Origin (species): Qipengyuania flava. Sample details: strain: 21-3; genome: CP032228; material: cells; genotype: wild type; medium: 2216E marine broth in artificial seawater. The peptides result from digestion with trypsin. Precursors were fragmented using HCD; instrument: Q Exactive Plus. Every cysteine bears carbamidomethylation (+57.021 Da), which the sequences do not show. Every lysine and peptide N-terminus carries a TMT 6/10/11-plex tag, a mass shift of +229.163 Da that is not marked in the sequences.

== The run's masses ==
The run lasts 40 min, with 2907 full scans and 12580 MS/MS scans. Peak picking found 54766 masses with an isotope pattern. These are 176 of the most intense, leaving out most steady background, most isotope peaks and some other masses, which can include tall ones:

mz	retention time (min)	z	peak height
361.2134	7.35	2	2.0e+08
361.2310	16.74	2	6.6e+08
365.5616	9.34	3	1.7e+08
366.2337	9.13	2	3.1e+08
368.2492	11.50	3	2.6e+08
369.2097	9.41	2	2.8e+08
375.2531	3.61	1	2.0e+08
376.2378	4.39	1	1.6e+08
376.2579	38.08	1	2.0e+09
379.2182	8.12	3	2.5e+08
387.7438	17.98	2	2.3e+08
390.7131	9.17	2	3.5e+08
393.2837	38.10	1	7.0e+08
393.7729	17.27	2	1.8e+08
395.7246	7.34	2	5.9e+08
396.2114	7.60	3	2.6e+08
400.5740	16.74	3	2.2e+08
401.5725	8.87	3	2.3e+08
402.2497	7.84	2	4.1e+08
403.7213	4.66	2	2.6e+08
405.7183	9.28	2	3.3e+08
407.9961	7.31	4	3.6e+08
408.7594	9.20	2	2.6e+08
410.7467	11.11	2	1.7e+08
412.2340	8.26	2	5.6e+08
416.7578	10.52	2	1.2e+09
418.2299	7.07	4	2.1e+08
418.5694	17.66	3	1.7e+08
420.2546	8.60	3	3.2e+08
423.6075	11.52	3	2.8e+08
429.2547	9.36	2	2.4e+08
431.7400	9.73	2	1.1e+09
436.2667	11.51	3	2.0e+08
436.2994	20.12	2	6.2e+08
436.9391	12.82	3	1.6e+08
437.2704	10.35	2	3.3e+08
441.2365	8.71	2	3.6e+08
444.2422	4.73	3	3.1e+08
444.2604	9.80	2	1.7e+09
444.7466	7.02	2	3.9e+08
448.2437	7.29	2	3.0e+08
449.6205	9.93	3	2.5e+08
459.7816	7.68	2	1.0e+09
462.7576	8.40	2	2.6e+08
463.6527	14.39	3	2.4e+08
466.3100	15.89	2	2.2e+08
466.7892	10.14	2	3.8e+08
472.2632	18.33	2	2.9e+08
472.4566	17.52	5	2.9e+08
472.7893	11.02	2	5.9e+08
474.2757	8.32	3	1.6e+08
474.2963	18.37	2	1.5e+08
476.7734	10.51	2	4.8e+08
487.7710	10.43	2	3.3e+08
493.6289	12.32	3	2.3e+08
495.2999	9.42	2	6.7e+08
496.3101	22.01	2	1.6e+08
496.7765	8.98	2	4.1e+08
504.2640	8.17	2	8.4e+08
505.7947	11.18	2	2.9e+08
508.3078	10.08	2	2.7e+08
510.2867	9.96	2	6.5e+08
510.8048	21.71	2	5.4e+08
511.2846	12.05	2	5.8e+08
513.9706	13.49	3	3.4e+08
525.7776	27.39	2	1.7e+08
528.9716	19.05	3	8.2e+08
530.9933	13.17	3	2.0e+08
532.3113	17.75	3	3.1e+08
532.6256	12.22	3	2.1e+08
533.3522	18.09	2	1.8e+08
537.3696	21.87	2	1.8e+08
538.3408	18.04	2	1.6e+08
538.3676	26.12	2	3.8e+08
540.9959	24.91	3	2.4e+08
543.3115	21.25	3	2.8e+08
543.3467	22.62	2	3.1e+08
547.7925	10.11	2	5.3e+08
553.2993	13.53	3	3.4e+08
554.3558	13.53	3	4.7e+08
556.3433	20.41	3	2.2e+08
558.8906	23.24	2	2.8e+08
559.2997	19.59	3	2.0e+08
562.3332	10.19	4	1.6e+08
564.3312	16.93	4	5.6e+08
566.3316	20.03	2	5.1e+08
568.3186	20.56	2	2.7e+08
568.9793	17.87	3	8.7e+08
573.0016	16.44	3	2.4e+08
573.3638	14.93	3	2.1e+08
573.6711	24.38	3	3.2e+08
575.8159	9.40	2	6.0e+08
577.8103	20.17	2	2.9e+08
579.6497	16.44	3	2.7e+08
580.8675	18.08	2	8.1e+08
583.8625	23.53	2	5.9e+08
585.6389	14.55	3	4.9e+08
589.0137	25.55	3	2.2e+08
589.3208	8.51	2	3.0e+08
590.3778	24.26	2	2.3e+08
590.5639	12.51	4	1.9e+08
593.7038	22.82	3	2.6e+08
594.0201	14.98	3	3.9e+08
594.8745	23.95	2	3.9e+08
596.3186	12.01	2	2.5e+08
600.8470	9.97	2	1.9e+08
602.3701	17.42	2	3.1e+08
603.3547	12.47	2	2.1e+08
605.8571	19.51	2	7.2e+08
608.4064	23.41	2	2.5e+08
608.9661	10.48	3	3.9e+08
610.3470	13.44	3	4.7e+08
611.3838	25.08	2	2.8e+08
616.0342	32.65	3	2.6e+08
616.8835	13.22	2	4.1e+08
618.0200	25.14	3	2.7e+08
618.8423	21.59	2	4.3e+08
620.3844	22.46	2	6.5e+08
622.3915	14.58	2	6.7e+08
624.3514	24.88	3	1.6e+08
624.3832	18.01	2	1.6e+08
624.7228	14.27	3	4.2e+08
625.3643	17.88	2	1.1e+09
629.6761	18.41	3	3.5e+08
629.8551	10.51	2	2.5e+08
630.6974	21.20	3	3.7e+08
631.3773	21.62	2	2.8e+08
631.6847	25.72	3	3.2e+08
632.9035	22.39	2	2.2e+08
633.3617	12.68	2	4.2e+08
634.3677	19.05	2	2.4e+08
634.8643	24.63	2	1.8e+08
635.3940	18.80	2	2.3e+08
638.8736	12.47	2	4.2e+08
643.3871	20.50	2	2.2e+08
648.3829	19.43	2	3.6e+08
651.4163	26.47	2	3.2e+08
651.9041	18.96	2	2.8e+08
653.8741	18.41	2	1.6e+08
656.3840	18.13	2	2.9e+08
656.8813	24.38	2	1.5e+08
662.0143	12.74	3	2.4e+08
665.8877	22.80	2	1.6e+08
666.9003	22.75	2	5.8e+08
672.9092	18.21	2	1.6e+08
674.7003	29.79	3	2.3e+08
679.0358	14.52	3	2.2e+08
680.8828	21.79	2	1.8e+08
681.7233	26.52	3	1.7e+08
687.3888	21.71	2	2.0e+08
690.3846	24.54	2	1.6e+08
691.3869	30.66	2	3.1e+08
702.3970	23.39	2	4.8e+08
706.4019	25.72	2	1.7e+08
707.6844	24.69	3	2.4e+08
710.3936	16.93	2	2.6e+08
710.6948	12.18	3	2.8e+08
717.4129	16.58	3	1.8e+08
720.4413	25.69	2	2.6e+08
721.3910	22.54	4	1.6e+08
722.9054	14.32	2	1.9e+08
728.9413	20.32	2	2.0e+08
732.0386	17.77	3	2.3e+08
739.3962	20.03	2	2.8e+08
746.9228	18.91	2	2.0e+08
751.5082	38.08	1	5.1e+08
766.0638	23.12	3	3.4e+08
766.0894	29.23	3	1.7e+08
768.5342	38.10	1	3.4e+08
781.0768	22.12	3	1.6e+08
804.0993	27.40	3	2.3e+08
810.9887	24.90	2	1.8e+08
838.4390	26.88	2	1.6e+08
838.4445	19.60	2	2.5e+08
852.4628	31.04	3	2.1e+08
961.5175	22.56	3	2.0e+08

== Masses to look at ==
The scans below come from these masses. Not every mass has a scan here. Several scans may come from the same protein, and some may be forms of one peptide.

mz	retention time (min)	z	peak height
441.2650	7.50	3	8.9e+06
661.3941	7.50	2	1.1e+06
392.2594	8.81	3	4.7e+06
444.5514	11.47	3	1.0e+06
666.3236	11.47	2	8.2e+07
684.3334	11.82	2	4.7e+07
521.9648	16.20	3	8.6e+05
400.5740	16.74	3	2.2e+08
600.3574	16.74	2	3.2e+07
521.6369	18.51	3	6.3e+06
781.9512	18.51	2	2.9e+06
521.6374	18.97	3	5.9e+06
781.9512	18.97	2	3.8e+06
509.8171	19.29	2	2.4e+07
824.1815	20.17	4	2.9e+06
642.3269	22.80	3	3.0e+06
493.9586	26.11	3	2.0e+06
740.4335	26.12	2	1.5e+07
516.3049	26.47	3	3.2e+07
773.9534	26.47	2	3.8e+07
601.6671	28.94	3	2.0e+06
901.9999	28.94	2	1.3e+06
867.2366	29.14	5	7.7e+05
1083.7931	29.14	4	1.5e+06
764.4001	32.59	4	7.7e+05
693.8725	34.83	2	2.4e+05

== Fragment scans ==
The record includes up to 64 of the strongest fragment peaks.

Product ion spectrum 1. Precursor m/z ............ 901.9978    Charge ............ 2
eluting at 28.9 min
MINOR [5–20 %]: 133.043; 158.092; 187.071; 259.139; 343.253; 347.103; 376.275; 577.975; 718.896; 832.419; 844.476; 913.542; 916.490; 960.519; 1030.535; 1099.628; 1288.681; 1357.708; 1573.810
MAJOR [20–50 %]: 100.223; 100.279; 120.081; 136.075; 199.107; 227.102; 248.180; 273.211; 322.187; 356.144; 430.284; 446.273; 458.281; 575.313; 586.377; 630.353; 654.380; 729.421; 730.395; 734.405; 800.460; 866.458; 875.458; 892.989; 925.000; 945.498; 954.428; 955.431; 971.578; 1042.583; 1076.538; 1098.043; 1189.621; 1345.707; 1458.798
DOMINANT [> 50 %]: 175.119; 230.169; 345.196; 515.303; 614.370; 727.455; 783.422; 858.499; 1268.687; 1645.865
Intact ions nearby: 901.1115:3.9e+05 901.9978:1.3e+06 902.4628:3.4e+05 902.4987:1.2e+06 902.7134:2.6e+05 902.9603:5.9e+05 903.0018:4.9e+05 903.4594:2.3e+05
Suggested sequence: DLGVLMLQEEAVTR
Confidence: 99%
Peak identities: 175.119: y1, 446.273: y4, 575.313: y5, 832.419: y7, 945.498: y8, 1076.538: y9, 1189.621: y10, 1288.681: y11, 1345.707: y12, 1458.798: y13, 345.196: b1, 458.281: b2, 515.303: b3, 614.370: b4, 727.455: b5, 858.499: b6, 971.578: b7, 1099.628: b8, 1357.708: b10, 158.092: y1-17, 259.139: y2-17, 430.284: a2, 586.377: a4, 892.989: parent-18^2, 230.169: cleaved tag

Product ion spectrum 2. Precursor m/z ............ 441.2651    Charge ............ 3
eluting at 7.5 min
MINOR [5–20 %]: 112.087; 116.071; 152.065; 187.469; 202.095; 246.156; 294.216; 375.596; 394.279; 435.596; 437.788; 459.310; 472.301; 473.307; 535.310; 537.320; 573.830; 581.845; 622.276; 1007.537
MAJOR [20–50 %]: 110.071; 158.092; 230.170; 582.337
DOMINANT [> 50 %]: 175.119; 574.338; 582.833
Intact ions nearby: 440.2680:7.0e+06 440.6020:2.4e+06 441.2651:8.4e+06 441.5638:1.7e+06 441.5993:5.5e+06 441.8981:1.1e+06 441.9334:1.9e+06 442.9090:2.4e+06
Suggested sequence: KISSASDR
Confidence: 90%
Peak identities: 175.119: y1, 622.276: y6, 294.216: b1^2, 394.279: b3^2, 437.788: b4^2, 473.307: b5^2, 574.338: b7^2, 158.092: y1-17, 435.596: parent-17^3, 112.087: immonium R-17, 230.170: cleaved tag

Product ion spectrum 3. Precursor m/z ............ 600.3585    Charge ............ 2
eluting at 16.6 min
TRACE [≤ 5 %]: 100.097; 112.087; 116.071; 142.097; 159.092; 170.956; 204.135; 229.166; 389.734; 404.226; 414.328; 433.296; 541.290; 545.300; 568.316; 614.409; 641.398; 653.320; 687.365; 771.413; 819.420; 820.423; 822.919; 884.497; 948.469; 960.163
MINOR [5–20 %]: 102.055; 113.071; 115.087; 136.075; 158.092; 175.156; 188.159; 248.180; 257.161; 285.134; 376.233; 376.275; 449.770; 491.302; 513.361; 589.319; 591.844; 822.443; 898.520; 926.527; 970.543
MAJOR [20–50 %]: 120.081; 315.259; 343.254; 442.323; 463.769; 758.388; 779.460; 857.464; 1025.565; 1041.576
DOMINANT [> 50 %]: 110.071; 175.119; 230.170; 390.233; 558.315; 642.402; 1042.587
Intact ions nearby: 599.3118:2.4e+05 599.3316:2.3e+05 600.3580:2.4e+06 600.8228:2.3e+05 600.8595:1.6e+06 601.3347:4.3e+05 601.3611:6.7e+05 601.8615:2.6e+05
Suggested sequence: LVAEHFVR
Confidence: 99%
Peak identities: 175.119: y1, 558.315: y4, 687.365: y5, 758.388: y6, 857.464: y7, 343.254: b1, 442.323: b2, 513.361: b3, 642.402: b4, 779.460: b5, 390.233: b5^2, 926.527: b6, 463.769: b6^2, 158.092: y1-17, 257.161: y2-17, 404.226: y3-17, 541.290: y4-17, 315.259: a1, 414.328: a2, 614.409: a4, 591.844: parent-17^2, 285.134: internal HF, 102.055: immonium E, 110.071: immonium H, 112.087: immonium R-17, 120.081: immonium F, 230.170: cleaved tag

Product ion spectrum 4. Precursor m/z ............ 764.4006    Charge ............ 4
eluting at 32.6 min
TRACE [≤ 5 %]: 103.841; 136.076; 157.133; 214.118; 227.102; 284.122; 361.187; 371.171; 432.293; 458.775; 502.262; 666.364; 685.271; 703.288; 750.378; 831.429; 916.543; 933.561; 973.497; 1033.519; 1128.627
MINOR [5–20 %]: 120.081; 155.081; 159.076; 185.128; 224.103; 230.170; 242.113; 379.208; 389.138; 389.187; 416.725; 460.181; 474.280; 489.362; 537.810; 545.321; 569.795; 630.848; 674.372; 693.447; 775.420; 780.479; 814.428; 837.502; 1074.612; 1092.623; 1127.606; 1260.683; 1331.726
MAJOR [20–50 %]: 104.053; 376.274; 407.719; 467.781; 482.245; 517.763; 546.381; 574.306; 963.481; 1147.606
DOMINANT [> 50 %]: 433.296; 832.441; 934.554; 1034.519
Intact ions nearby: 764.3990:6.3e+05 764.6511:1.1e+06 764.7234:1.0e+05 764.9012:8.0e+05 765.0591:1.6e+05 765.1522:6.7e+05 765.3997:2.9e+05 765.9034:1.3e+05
Suggested sequence: MLAETGMALLASDSEGGVGTPGSFLGK
Confidence: 99%
Peak identities: 376.274: y1, 433.296: y2, 546.381: y3, 693.447: y4, 780.479: y5, 837.502: y6, 934.554: y7, 467.781: y7^2, 1092.623: y9, 674.372: b4, 775.420: b5, 832.441: b6, 963.481: b7, 1034.519: b8, 1147.606: b9, 1260.683: b10, 1331.726: b11, 916.543: y7-18, 458.775: y7-18^2, 1074.612: y9-18, 537.810: y9-18^2, 814.428: b6-18, 155.081: internal PG, 157.133: internal LA-28, 159.076: internal TG, 185.128: internal LA, 214.118: internal GGV, 224.103: internal PGS-18, 242.113: internal PGS, 502.262: internal PGSFL, 104.053: immonium M, 120.081: immonium F, 230.170: cleaved tag

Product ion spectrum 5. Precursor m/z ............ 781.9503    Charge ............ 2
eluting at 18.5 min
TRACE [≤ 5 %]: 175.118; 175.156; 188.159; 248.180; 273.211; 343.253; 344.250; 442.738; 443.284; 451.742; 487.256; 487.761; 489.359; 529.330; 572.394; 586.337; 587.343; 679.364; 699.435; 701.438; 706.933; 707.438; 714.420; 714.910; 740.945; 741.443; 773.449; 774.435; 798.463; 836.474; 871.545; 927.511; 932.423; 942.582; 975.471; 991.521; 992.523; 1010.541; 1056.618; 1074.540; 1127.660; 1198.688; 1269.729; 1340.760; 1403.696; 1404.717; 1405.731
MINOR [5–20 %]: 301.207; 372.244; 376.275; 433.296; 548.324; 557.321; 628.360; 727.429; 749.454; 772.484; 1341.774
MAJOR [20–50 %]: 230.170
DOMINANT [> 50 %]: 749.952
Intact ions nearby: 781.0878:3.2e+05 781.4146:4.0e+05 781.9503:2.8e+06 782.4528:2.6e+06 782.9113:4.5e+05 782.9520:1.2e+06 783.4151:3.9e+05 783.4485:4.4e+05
Suggested sequence: AAANAVAEM[Oxidation]LK
Confidence: 99%
Peak identities: 376.275: y1, 489.359: y2, 836.474: y5, 301.207: b1, 372.244: b2, 443.284: b3, 557.321: b4, 628.360: b5, 727.429: b6, 798.463: b7, 927.511: b8, 1074.540: b9, 572.394: y3-64, 701.438: y4-64, 871.545: y6-64, 942.582: y7-64, 1056.618: y8-64, 1127.660: y9-64, 1010.541: b9-64, 273.211: a1, 344.250: a2, 529.330: a4, 699.435: a6, 749.952: parent-64^2, 230.170: cleaved tag

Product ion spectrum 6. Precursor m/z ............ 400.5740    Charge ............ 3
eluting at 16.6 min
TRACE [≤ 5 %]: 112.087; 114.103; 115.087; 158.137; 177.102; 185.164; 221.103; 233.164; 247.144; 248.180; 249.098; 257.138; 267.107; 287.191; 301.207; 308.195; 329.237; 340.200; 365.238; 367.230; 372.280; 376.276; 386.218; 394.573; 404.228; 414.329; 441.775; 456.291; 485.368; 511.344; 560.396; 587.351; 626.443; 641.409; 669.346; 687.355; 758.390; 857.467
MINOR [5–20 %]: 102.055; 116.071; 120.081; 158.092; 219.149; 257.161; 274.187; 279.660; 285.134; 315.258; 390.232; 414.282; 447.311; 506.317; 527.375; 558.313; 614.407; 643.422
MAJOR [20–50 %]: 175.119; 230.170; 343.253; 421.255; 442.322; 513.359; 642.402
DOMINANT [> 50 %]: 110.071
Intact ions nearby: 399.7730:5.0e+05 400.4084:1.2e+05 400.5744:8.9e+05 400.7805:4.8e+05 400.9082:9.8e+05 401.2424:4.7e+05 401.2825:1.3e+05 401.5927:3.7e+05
Same neutral mass as scan 3, in a different charge state and at about the same time. The peaks in common include that scan's b3, b4, b5^2, y1, y4, y5, y6 and y7.
Suggested sequence: LVAEHFVR
Confidence: 99%
Peak identities: 175.119: y1, 274.187: y2, 421.255: y3, 558.313: y4, 279.660: y4^2, 687.355: y5, 758.390: y6, 857.467: y7, 343.253: b1, 442.322: b2, 513.359: b3, 642.402: b4, 390.232: b5^2, 158.092: y1-17, 257.161: y2-17, 404.228: y3-17, 669.346: y5-18, 315.258: a1, 414.329: a2, 485.368: a3, 614.407: a4, 394.573: parent-18^3, 219.149: internal FV-28, 247.144: internal FV, 249.098: internal EH-18, 257.138: internal HF-28, 267.107: internal EH, 285.134: internal HF, 102.055: immonium E, 110.071: immonium H, 112.087: immonium R-17, 120.081: immonium F, 230.170: cleaved tag

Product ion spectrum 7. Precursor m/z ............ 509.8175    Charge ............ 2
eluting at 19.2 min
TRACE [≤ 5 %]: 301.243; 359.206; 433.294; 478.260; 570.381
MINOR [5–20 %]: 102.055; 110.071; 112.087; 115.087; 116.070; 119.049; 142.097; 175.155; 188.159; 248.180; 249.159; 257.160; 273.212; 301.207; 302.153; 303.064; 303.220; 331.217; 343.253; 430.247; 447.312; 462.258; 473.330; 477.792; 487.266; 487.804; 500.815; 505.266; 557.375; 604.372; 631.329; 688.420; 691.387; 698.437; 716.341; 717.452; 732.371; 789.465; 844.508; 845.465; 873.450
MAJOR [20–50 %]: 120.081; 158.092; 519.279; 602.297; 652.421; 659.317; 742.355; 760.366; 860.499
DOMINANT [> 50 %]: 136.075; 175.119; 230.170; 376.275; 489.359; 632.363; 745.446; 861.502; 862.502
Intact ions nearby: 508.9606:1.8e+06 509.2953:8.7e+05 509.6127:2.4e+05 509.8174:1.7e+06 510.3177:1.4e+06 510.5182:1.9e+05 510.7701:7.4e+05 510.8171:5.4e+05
Suggested sequence: TMGLIVR
Confidence: 99%
Peak identities: 175.119: y1, 557.375: y5, 688.420: y6, 331.217: b1, 462.258: b2, 519.279: b3, 632.363: b4, 745.446: b5, 844.508: b6, 158.092: y1-17, 257.160: y2-17, 303.220: a1, 604.372: a4, 717.452: a5, 500.815: parent-18^2, 302.153: internal MGL, 112.087: immonium R-17, 230.170: cleaved tag

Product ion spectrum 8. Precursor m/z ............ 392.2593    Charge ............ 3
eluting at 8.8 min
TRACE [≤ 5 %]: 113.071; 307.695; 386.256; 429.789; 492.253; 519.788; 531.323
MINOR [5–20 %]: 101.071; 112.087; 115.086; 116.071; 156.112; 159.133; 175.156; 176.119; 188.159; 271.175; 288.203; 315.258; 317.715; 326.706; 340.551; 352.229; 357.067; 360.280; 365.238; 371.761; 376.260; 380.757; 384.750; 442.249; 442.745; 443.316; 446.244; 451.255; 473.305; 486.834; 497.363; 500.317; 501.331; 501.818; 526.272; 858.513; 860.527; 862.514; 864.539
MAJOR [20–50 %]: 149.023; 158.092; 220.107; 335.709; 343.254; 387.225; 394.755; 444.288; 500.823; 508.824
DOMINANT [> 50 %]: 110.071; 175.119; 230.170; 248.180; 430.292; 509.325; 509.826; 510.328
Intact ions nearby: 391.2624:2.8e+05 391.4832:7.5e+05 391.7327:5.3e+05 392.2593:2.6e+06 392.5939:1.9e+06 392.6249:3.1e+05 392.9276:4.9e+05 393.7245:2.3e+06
Suggested sequence: GKGSVIR
Confidence: 70%
Other contenders: another sequence or form (30%)
Peak identities: 175.119: y1, 288.203: y2, 531.323: y5, 394.755: b4^2, 444.288: b5^2, 158.092: y1-17, 271.175: y2-17, 386.256: parent-18^3, 112.087: immonium R-17, 230.170: cleaved tag

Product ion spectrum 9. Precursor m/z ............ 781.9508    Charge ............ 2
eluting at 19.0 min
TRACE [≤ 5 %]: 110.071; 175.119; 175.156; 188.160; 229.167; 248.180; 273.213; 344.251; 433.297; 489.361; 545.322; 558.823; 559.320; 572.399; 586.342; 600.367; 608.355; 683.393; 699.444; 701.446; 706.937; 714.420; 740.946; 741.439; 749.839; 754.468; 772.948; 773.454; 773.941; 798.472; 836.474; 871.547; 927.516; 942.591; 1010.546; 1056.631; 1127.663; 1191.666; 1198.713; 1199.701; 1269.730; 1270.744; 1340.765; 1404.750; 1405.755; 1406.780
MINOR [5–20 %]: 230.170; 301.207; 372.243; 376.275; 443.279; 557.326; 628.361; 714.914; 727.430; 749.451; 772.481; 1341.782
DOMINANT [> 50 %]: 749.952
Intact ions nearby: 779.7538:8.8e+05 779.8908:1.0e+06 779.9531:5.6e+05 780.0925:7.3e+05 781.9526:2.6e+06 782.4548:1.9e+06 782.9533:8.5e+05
The same precursor as scan 5. Recurring here: that scan's b4, b5, b6, b7, b8, y1, y2 and y5.
Suggested sequence: AAANAVAEM[Oxidation]LK
Confidence: 99%
Peak identities: 376.275: y1, 489.361: y2, 836.474: y5, 1191.666: y9, 301.207: b1, 372.243: b2, 443.279: b3, 557.326: b4, 628.361: b5, 727.430: b6, 798.472: b7, 927.516: b8, 572.399: y3-64, 772.481: y5-64, 871.547: y6-64, 1056.631: y8-64, 1127.663: y9-64, 1010.546: b9-64, 273.213: a1, 344.251: a2, 600.367: a5, 749.952: parent-64^2, 772.948: parent-18^2, 230.170: cleaved tag

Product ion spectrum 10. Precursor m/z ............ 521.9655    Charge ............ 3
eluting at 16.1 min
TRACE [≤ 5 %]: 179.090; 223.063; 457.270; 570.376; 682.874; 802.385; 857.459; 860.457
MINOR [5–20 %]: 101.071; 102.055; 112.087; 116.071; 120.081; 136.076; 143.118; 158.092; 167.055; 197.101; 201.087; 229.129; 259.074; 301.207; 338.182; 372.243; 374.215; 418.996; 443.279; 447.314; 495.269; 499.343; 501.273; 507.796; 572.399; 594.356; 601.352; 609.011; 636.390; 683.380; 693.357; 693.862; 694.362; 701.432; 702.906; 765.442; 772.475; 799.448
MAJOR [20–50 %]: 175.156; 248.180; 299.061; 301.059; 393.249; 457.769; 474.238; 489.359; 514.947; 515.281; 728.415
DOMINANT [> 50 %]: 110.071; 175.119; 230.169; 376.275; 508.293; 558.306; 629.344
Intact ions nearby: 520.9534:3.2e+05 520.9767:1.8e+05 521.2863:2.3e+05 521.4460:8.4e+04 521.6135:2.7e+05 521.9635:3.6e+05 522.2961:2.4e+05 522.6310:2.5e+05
Compared with scan 9, the neutral mass is about 0.99 Da heavier. Recurring here: scan 9's b1, b2, b3, y1 and y2. Shifted by that mass: scan 9's b4 to 558.306, b5 to 629.344, b6 to 728.415, b7 to 799.448.
Suggested sequence: AAAN[Deamidated]AVAEM[Oxidation]LK
Confidence: 99%
Peak identities: 376.275: y1, 489.359: y2, 636.390: y3, 765.442: y4, 301.207: b1, 372.243: b2, 443.279: b3, 558.306: b4, 629.344: b5, 728.415: b6, 799.448: b7, 572.399: y3-64, 374.215: y4-18^2, 772.475: y5-64, 601.352: a5, 102.055: immonium E, 230.169: cleaved tag

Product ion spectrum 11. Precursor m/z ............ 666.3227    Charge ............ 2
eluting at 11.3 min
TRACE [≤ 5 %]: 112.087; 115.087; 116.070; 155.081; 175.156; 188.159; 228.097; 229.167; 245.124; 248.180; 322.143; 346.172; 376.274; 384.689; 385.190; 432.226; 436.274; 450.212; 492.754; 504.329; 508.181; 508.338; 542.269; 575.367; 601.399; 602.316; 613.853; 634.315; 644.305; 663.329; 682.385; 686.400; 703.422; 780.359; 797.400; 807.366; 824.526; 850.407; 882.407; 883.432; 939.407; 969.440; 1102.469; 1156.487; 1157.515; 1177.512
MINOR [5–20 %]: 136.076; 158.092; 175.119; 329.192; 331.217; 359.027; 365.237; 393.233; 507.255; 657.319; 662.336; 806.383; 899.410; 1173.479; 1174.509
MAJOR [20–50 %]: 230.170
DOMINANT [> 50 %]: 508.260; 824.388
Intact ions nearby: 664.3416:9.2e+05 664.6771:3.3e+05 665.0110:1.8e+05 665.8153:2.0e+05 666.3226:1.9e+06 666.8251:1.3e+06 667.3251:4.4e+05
Suggested sequence: YDPGYGSTSR
Confidence: 99%
Peak identities: 175.119: y1, 507.255: y5, 824.388: y8, 939.407: y9, 393.233: b1, 508.260: b2, 662.336: b4, 882.407: b6, 969.440: b7, 1157.515: b9, 158.092: y1-17, 245.124: y2-17, 346.172: y3-17, 432.226: y4-18, 806.383: y8-18, 807.366: y8-17, 365.237: a1, 657.319: parent-18^2, 155.081: internal PG, 112.087: immonium R-17, 136.076: immonium Y, 230.170: cleaved tag

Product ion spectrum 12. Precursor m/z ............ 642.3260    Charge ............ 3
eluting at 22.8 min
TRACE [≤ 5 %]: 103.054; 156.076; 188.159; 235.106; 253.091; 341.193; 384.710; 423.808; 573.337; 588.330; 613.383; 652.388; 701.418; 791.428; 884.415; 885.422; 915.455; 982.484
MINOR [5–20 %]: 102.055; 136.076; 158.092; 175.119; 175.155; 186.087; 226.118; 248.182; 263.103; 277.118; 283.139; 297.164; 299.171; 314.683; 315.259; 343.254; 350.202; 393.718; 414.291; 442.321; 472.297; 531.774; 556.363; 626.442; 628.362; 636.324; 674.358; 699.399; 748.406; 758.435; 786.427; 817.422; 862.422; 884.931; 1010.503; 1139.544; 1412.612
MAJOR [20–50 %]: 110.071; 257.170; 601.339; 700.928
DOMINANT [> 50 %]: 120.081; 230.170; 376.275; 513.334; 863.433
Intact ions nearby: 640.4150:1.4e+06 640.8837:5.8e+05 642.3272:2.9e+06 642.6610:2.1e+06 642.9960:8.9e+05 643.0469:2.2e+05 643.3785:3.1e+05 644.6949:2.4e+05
Suggested sequence: IEEFDFESADHK
Confidence: 99%
Peak identities: 376.275: y1, 513.334: y2, 257.170: y2^2, 628.362: y3, 314.683: y3^2, 699.399: y4, 350.202: y4^2, 786.427: y5, 393.718: y5^2, 531.774: y7^2, 343.254: b1, 472.297: b2, 601.339: b3, 748.406: b4, 863.433: b5, 1010.503: b6, 1139.544: b7, 341.193: y4-18^2, 384.710: y5-18^2, 315.259: a1, 636.324: parent-18^3, 235.106: internal FD-28, 253.091: internal DH, 263.103: internal FD, 277.118: internal EF, 102.055: immonium E, 110.071: immonium H, 120.081: immonium F, 230.170: cleaved tag

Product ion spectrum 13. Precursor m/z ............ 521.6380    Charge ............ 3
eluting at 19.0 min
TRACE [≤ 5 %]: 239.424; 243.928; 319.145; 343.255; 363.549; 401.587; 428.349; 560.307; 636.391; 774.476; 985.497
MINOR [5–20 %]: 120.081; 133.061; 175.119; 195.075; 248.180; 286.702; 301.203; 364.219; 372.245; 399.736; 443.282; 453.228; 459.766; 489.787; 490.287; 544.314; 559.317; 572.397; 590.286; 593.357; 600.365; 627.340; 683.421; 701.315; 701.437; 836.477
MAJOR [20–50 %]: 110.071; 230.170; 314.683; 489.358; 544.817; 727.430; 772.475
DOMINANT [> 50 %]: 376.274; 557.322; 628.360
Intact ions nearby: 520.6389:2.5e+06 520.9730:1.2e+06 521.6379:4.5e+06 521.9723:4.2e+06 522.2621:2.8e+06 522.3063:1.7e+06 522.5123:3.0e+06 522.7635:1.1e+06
The same neutral mass as scan 9, in a different charge state and at about the same time. Shared peaks include that scan's b2, b3, b4, b5, b6, y1, y2 and y5.
Suggested sequence: AAANAVAEM[Oxidation]LK
Confidence: 99%
Peak identities: 376.274: y1, 489.358: y2, 636.391: y3, 836.477: y5, 301.203: b1, 372.245: b2, 443.282: b3, 557.322: b4, 628.360: b5, 727.430: b6, 572.397: y3-64, 701.437: y4-64, 772.475: y5-64, 459.766: y6-17^2, 600.365: a5, 230.170: cleaved tag

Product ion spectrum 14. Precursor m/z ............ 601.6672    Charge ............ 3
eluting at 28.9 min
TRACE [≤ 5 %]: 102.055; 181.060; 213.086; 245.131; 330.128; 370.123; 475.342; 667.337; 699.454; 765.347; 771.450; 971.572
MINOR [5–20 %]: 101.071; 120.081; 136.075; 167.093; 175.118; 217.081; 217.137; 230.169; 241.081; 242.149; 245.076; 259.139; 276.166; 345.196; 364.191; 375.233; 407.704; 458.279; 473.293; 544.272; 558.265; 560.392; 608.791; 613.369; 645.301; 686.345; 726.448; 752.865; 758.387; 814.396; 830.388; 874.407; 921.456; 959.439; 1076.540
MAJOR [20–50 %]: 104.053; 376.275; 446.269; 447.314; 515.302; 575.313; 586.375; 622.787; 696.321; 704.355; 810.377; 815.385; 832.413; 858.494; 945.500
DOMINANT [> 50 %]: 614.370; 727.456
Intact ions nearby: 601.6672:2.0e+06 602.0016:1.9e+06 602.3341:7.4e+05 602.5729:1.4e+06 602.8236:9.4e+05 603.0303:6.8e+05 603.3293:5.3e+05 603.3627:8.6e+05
The same neutral mass as scan 1, in a different charge state and at about the same time. Recurring here: scan 1's b6, b7, y1, y4, y5, y7, y8 and y9.
Suggested sequence: DLGVLMLQEEAVTR
Confidence: 99%
Peak identities: 175.118: y1, 276.166: y2, 375.233: y3, 446.269: y4, 575.313: y5, 704.355: y6, 832.413: y7, 945.500: y8, 1076.540: y9, 345.196: b1, 458.279: b2, 515.302: b3, 614.370: b4, 727.456: b5, 858.494: b6, 971.572: b7, 259.139: y2-17, 686.345: y6-18, 814.396: y7-18, 815.385: y7-17, 407.704: y7-18^2, 586.375: a4, 699.454: a5, 217.137: internal LM-28, 242.149: internal LQ, 245.131: internal LM, 330.128: internal EEA, 101.071: immonium Q, 102.055: immonium E, 104.053: immonium M, 230.169: cleaved tag

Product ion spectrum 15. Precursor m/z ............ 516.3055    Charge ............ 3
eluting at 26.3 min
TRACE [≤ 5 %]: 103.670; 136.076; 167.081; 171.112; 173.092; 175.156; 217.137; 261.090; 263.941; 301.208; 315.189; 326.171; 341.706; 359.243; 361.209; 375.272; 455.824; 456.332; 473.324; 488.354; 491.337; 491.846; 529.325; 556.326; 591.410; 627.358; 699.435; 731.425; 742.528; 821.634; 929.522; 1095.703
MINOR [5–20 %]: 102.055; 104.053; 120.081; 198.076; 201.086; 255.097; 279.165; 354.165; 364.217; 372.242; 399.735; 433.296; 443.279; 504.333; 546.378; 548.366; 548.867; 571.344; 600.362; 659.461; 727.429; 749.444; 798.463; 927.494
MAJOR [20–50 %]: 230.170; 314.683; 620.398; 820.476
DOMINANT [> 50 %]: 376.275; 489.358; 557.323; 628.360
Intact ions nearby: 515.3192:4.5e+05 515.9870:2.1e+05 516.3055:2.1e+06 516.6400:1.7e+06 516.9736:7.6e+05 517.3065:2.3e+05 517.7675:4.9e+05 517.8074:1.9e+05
Relative to scan 5, this peptide measures about 15.99 Da lighter. The peaks in common include that scan's b2, b3, b4, b5, b6, b7, y1 and y2. Shifted by that mass: scan 5's y5 to 820.476.
Suggested sequence: AAANAVAEMLK
Confidence: 99%
Peak identities: 376.275: y1, 489.358: y2, 620.398: y3, 749.444: y4, 820.476: y5, 301.208: b1, 372.242: b2, 443.279: b3, 557.323: b4, 628.360: b5, 727.429: b6, 798.463: b7, 359.243: y1-17, 731.425: y4-18, 529.325: a4, 600.362: a5, 699.435: a6, 171.112: internal AV, 173.092: internal AE-28, 201.086: internal AE, 261.090: internal EM, 102.055: immonium E, 104.053: immonium M, 230.170: cleaved tag

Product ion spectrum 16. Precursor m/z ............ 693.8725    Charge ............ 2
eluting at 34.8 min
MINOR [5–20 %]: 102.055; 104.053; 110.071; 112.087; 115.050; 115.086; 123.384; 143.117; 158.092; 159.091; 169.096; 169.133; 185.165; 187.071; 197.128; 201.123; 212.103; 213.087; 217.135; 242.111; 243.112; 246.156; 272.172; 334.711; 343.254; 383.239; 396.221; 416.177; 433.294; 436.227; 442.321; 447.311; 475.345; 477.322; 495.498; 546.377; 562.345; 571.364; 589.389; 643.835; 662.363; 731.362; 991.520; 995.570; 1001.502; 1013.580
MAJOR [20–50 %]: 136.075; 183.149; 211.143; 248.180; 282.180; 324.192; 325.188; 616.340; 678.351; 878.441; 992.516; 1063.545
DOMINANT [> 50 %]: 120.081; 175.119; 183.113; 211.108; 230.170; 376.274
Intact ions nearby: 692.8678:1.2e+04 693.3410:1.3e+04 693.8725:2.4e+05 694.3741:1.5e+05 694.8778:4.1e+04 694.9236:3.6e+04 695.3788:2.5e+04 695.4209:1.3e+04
Suggested sequence: unidentified

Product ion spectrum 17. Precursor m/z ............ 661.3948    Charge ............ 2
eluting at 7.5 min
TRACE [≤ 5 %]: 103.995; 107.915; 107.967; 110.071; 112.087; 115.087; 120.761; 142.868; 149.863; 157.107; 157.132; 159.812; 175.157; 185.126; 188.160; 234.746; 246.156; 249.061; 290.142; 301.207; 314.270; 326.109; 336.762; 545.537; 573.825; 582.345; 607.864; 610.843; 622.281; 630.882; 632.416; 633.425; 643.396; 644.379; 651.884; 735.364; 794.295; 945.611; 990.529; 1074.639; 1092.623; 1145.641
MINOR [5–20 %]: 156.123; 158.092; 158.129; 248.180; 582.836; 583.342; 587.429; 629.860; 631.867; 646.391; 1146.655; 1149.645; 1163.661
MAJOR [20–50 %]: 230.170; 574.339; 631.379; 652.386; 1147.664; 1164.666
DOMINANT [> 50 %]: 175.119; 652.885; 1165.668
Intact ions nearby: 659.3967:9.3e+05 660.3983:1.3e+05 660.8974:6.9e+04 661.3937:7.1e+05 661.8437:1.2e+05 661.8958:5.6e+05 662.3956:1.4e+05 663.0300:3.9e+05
The same neutral mass as scan 2, in a different charge state and at about the same time. Shared peaks include scan 2's b7^2, y1 and y6.
Suggested sequence: KISSASDR
Confidence: 55%
Other contenders: another sequence or form (45%)
Peak identities: 175.119: y1, 290.142: y2, 622.281: y6, 735.364: y7, 587.429: b1, 945.611: b5, 1147.664: b7, 574.339: b7^2, 157.107: y1-18, 158.092: y1-17, 652.386: parent-18^2, 652.885: parent-17^2, 112.087: immonium R-17, 230.170: cleaved tag

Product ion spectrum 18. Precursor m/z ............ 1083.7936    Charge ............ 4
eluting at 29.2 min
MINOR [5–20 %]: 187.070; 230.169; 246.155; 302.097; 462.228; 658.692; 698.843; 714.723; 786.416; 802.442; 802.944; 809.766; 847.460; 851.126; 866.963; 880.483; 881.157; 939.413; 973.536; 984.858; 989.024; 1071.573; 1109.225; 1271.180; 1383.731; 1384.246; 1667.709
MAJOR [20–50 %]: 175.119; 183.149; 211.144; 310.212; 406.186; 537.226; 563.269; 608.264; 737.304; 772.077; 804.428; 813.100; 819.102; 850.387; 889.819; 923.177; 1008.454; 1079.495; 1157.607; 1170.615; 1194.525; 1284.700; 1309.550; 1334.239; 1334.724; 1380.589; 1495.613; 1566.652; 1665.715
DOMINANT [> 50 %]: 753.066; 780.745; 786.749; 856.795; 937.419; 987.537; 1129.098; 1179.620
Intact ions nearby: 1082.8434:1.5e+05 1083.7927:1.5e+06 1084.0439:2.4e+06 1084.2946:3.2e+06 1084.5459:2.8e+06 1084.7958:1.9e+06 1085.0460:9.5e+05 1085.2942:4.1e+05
Suggested sequence: SMDKLEAVRDEIGAPADTPLVVADADDAASLEAMCAR
Confidence: 99%
Peak identities: 175.119: y1, 246.155: y2, 406.186: y3, 537.226: y4, 608.264: y5, 737.304: y6, 850.387: y7, 937.419: y8, 1008.454: y9, 1079.495: y10, 1194.525: y11, 1309.550: y12, 1380.589: y13, 1495.613: y14, 1566.652: y15, 1665.715: y16, 563.269: b3, 802.442: b10^2, 866.963: b11^2, 987.537: b14^2, 658.692: b14^3, 1071.573: b16^2, 714.723: b16^3, 1129.098: b17^2, 753.066: b17^3, 1179.620: b18^2, 786.749: b18^3, 819.102: b19^3, 1284.700: b20^2, 856.795: b20^3, 889.819: b21^3, 984.858: b24^3, 1170.615: b18-18^2, 183.149: internal PL-28, 187.070: internal AD, 211.144: internal PL, 302.097: internal DAD, 310.212: internal PLV, 230.169: cleaved tag, 802.944: b10^2 iso1

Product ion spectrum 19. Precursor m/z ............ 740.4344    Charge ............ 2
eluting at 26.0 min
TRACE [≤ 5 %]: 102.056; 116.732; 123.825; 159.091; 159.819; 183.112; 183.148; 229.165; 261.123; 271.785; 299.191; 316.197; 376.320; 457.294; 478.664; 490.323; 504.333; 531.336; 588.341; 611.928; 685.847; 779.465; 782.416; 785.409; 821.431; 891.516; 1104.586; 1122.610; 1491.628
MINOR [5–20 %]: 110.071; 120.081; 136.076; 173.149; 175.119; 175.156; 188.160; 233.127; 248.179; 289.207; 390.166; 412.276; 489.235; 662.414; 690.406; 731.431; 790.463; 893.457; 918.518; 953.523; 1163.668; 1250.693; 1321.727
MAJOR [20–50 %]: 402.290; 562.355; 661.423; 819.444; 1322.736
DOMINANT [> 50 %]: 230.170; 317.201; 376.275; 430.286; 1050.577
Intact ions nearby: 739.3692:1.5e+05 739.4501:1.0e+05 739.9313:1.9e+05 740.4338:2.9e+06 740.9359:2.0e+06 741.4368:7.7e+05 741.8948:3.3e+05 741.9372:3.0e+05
Suggested sequence: SLPYEVWK
Confidence: 99%
Peak identities: 376.275: y1, 562.355: y2, 661.423: y3, 790.463: y4, 953.523: y5, 1050.577: y6, 1163.668: y7, 317.201: b1, 430.286: b2, 690.406: b4, 819.444: b5, 918.518: b6, 1104.586: b7, 412.276: b2-18, 289.207: a1, 402.290: a2, 731.431: parent-18^2, 233.127: internal PY-28, 261.123: internal PY, 390.166: internal PYE, 489.235: internal PYEV, 102.056: immonium E, 136.076: immonium Y, 159.091: immonium W, 230.170: cleaved tag

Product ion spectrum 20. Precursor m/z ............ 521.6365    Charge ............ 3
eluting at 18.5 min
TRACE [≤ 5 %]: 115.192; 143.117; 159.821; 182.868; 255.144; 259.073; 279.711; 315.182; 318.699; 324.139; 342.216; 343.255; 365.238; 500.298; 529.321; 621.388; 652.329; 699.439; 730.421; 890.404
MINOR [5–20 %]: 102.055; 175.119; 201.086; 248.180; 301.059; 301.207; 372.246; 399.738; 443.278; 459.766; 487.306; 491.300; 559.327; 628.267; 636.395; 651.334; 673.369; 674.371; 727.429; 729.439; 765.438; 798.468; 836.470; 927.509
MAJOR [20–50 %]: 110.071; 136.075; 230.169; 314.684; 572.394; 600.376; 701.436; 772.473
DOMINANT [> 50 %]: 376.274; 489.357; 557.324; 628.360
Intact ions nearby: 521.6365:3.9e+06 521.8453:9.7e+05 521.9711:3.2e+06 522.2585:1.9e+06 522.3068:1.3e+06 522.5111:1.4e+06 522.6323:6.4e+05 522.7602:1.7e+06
Same neutral mass as scan 9, in a different charge state. The peaks in common include that scan's b4, b5, b6, b7, b8, y1, y2 and y5.
Suggested sequence: AAANAVAEM[Oxidation]LK
Confidence: 99%
Peak identities: 376.274: y1, 489.357: y2, 636.395: y3, 318.699: y3^2, 765.438: y4, 836.470: y5, 301.207: b1, 372.246: b2, 443.278: b3, 557.324: b4, 628.360: b5, 727.429: b6, 798.468: b7, 927.509: b8, 572.394: y3-64, 701.436: y4-64, 772.473: y5-64, 459.766: y6-17^2, 699.439: a6, 201.086: internal AE, 102.055: immonium E, 230.169: cleaved tag

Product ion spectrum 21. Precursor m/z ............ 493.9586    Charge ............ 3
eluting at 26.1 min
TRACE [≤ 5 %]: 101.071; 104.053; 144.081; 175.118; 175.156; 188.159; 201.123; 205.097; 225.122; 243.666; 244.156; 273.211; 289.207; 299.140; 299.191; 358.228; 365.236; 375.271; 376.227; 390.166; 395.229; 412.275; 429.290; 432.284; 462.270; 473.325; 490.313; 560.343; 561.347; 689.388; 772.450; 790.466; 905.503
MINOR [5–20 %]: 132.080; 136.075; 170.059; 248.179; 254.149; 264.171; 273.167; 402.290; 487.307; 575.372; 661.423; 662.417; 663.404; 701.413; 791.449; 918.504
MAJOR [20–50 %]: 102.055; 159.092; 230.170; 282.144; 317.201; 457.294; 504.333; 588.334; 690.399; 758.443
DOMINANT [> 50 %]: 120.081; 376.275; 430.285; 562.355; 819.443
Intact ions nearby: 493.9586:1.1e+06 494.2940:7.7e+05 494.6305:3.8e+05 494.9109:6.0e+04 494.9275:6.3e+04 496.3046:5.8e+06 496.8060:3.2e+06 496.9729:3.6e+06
Same neutral mass as scan 19, in a different charge state and at about the same time. Shared peaks include that scan's b2, b4, b5, b6, y1, y2, y3 and y4.
Suggested sequence: SLPYEVWK
Confidence: 99%
Peak identities: 376.275: y1, 562.355: y2, 661.423: y3, 790.466: y4, 317.201: b1, 430.285: b2, 690.399: b4, 819.443: b5, 918.504: b6, 273.167: y2-17^2, 772.450: y4-18, 412.275: b2-18, 289.207: a1, 402.290: a2, 791.449: a5, 390.166: internal PYE, 102.055: immonium E, 136.075: immonium Y, 159.092: immonium W, 230.170: cleaved tag

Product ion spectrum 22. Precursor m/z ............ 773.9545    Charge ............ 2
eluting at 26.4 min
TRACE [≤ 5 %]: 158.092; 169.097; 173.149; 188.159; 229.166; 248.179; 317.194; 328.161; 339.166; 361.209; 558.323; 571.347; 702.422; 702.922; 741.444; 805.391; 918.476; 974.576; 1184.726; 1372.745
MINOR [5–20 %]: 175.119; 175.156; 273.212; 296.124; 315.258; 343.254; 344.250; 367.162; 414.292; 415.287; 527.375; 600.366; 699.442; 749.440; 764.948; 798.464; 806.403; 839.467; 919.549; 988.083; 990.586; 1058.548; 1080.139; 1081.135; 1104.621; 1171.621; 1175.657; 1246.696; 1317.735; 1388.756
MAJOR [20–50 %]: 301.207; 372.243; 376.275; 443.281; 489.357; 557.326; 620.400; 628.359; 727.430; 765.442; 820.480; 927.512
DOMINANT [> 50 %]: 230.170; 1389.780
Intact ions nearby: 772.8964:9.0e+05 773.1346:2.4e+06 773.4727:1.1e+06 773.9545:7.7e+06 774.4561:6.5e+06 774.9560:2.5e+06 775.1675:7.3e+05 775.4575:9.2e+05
Same neutral mass as scan 15, in a different charge state and at about the same time. The peaks in common include that scan's b5, b6, b7, y1, y2, y3, y4 and y5.
Suggested sequence: AAANAVAEMLK
Confidence: 99%
Peak identities: 376.275: y1, 489.357: y2, 620.400: y3, 749.440: y4, 820.480: y5, 919.549: y6, 990.586: y7, 1104.621: y8, 1175.657: y9, 1246.696: y10, 301.207: b1, 372.243: b2, 443.281: b3, 557.326: b4, 628.359: b5, 727.430: b6, 798.464: b7, 927.512: b8, 1058.548: b9, 1171.621: b10, 273.212: a1, 344.250: a2, 415.287: a3, 600.366: a5, 764.948: parent-18^2, 765.442: parent-17^2, 328.161: internal AANA, 230.170: cleaved tag

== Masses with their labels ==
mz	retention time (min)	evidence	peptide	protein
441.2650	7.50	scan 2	KISSASDR	rne
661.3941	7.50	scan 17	KISSASDR (uncertain)	rne, if the peptide is right
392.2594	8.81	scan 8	GKGSVIR (uncertain)	rne, if the peptide is right
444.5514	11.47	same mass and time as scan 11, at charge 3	YDPGYGSTSR	Saccharopine dehydrogenase (A0A222EXX1)
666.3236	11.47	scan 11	YDPGYGSTSR	Saccharopine dehydrogenase (A0A222EXX1)
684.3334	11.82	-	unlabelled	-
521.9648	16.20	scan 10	AAAN[Deamidated]AVAEM[Oxidation]LK	Saccharopine dehydrogenase (A0A222EXX1)
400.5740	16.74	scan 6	LVAEHFVR	Saccharopine dehydrogenase (A0A222EXX1)
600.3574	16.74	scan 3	LVAEHFVR	Saccharopine dehydrogenase (A0A222EXX1)
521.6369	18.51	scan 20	AAANAVAEM[Oxidation]LK	Saccharopine dehydrogenase (A0A222EXX1)
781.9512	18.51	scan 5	AAANAVAEM[Oxidation]LK	Saccharopine dehydrogenase (A0A222EXX1)
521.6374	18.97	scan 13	AAANAVAEM[Oxidation]LK	Saccharopine dehydrogenase (A0A222EXX1)
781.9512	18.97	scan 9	AAANAVAEM[Oxidation]LK	Saccharopine dehydrogenase (A0A222EXX1)
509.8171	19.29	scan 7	TMGLIVR	rne
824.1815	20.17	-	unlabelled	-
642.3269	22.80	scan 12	IEEFDFESADHK	rne
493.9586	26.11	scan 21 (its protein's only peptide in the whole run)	SLPYEVWK	trpF (rests on one peptide)
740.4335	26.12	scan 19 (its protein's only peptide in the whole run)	SLPYEVWK	trpF (rests on one peptide)
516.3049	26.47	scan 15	AAANAVAEMLK	Saccharopine dehydrogenase (A0A222EXX1)
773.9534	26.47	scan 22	AAANAVAEMLK	Saccharopine dehydrogenase (A0A222EXX1)
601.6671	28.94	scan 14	DLGVLMLQEEAVTR	Saccharopine dehydrogenase (A0A222EXX1)
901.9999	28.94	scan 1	DLGVLMLQEEAVTR	Saccharopine dehydrogenase (A0A222EXX1)
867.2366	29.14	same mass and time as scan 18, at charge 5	SMDKLEAVRDEIGAPADTPLVVADADDAASLEAMCAR	Saccharopine dehydrogenase (A0A222EXX1)
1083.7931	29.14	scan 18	SMDKLEAVRDEIGAPADTPLVVADADDAASLEAMCAR	Saccharopine dehydrogenase (A0A222EXX1)
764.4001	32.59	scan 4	MLAETGMALLASDSEGGVGTPGSFLGK	Saccharopine dehydrogenase (A0A222EXX1)
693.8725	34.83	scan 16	unlabelled	-

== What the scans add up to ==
- Scans 1, 3, 4, 5, 6, 9, 10, 11, 13, 14, 15, 18, 20 and 22: 6 peptides of Saccharopine dehydrogenase (D0Y83_04560, A0A222EXX1, Qipengyuania flava). These scans cover residues 20-27, 44-80, 149-162, 281-291 and 337-373 of its 391 residues.
- Scans 2, 7 and 12: 3 peptides of Ribonuclease E (rne, A0A5P6NCT3, Qipengyuania flava). These scans cover residues 25-36, 271-278 and 293-299 of its 906 residues. Scans 8 and 17 may belong here too.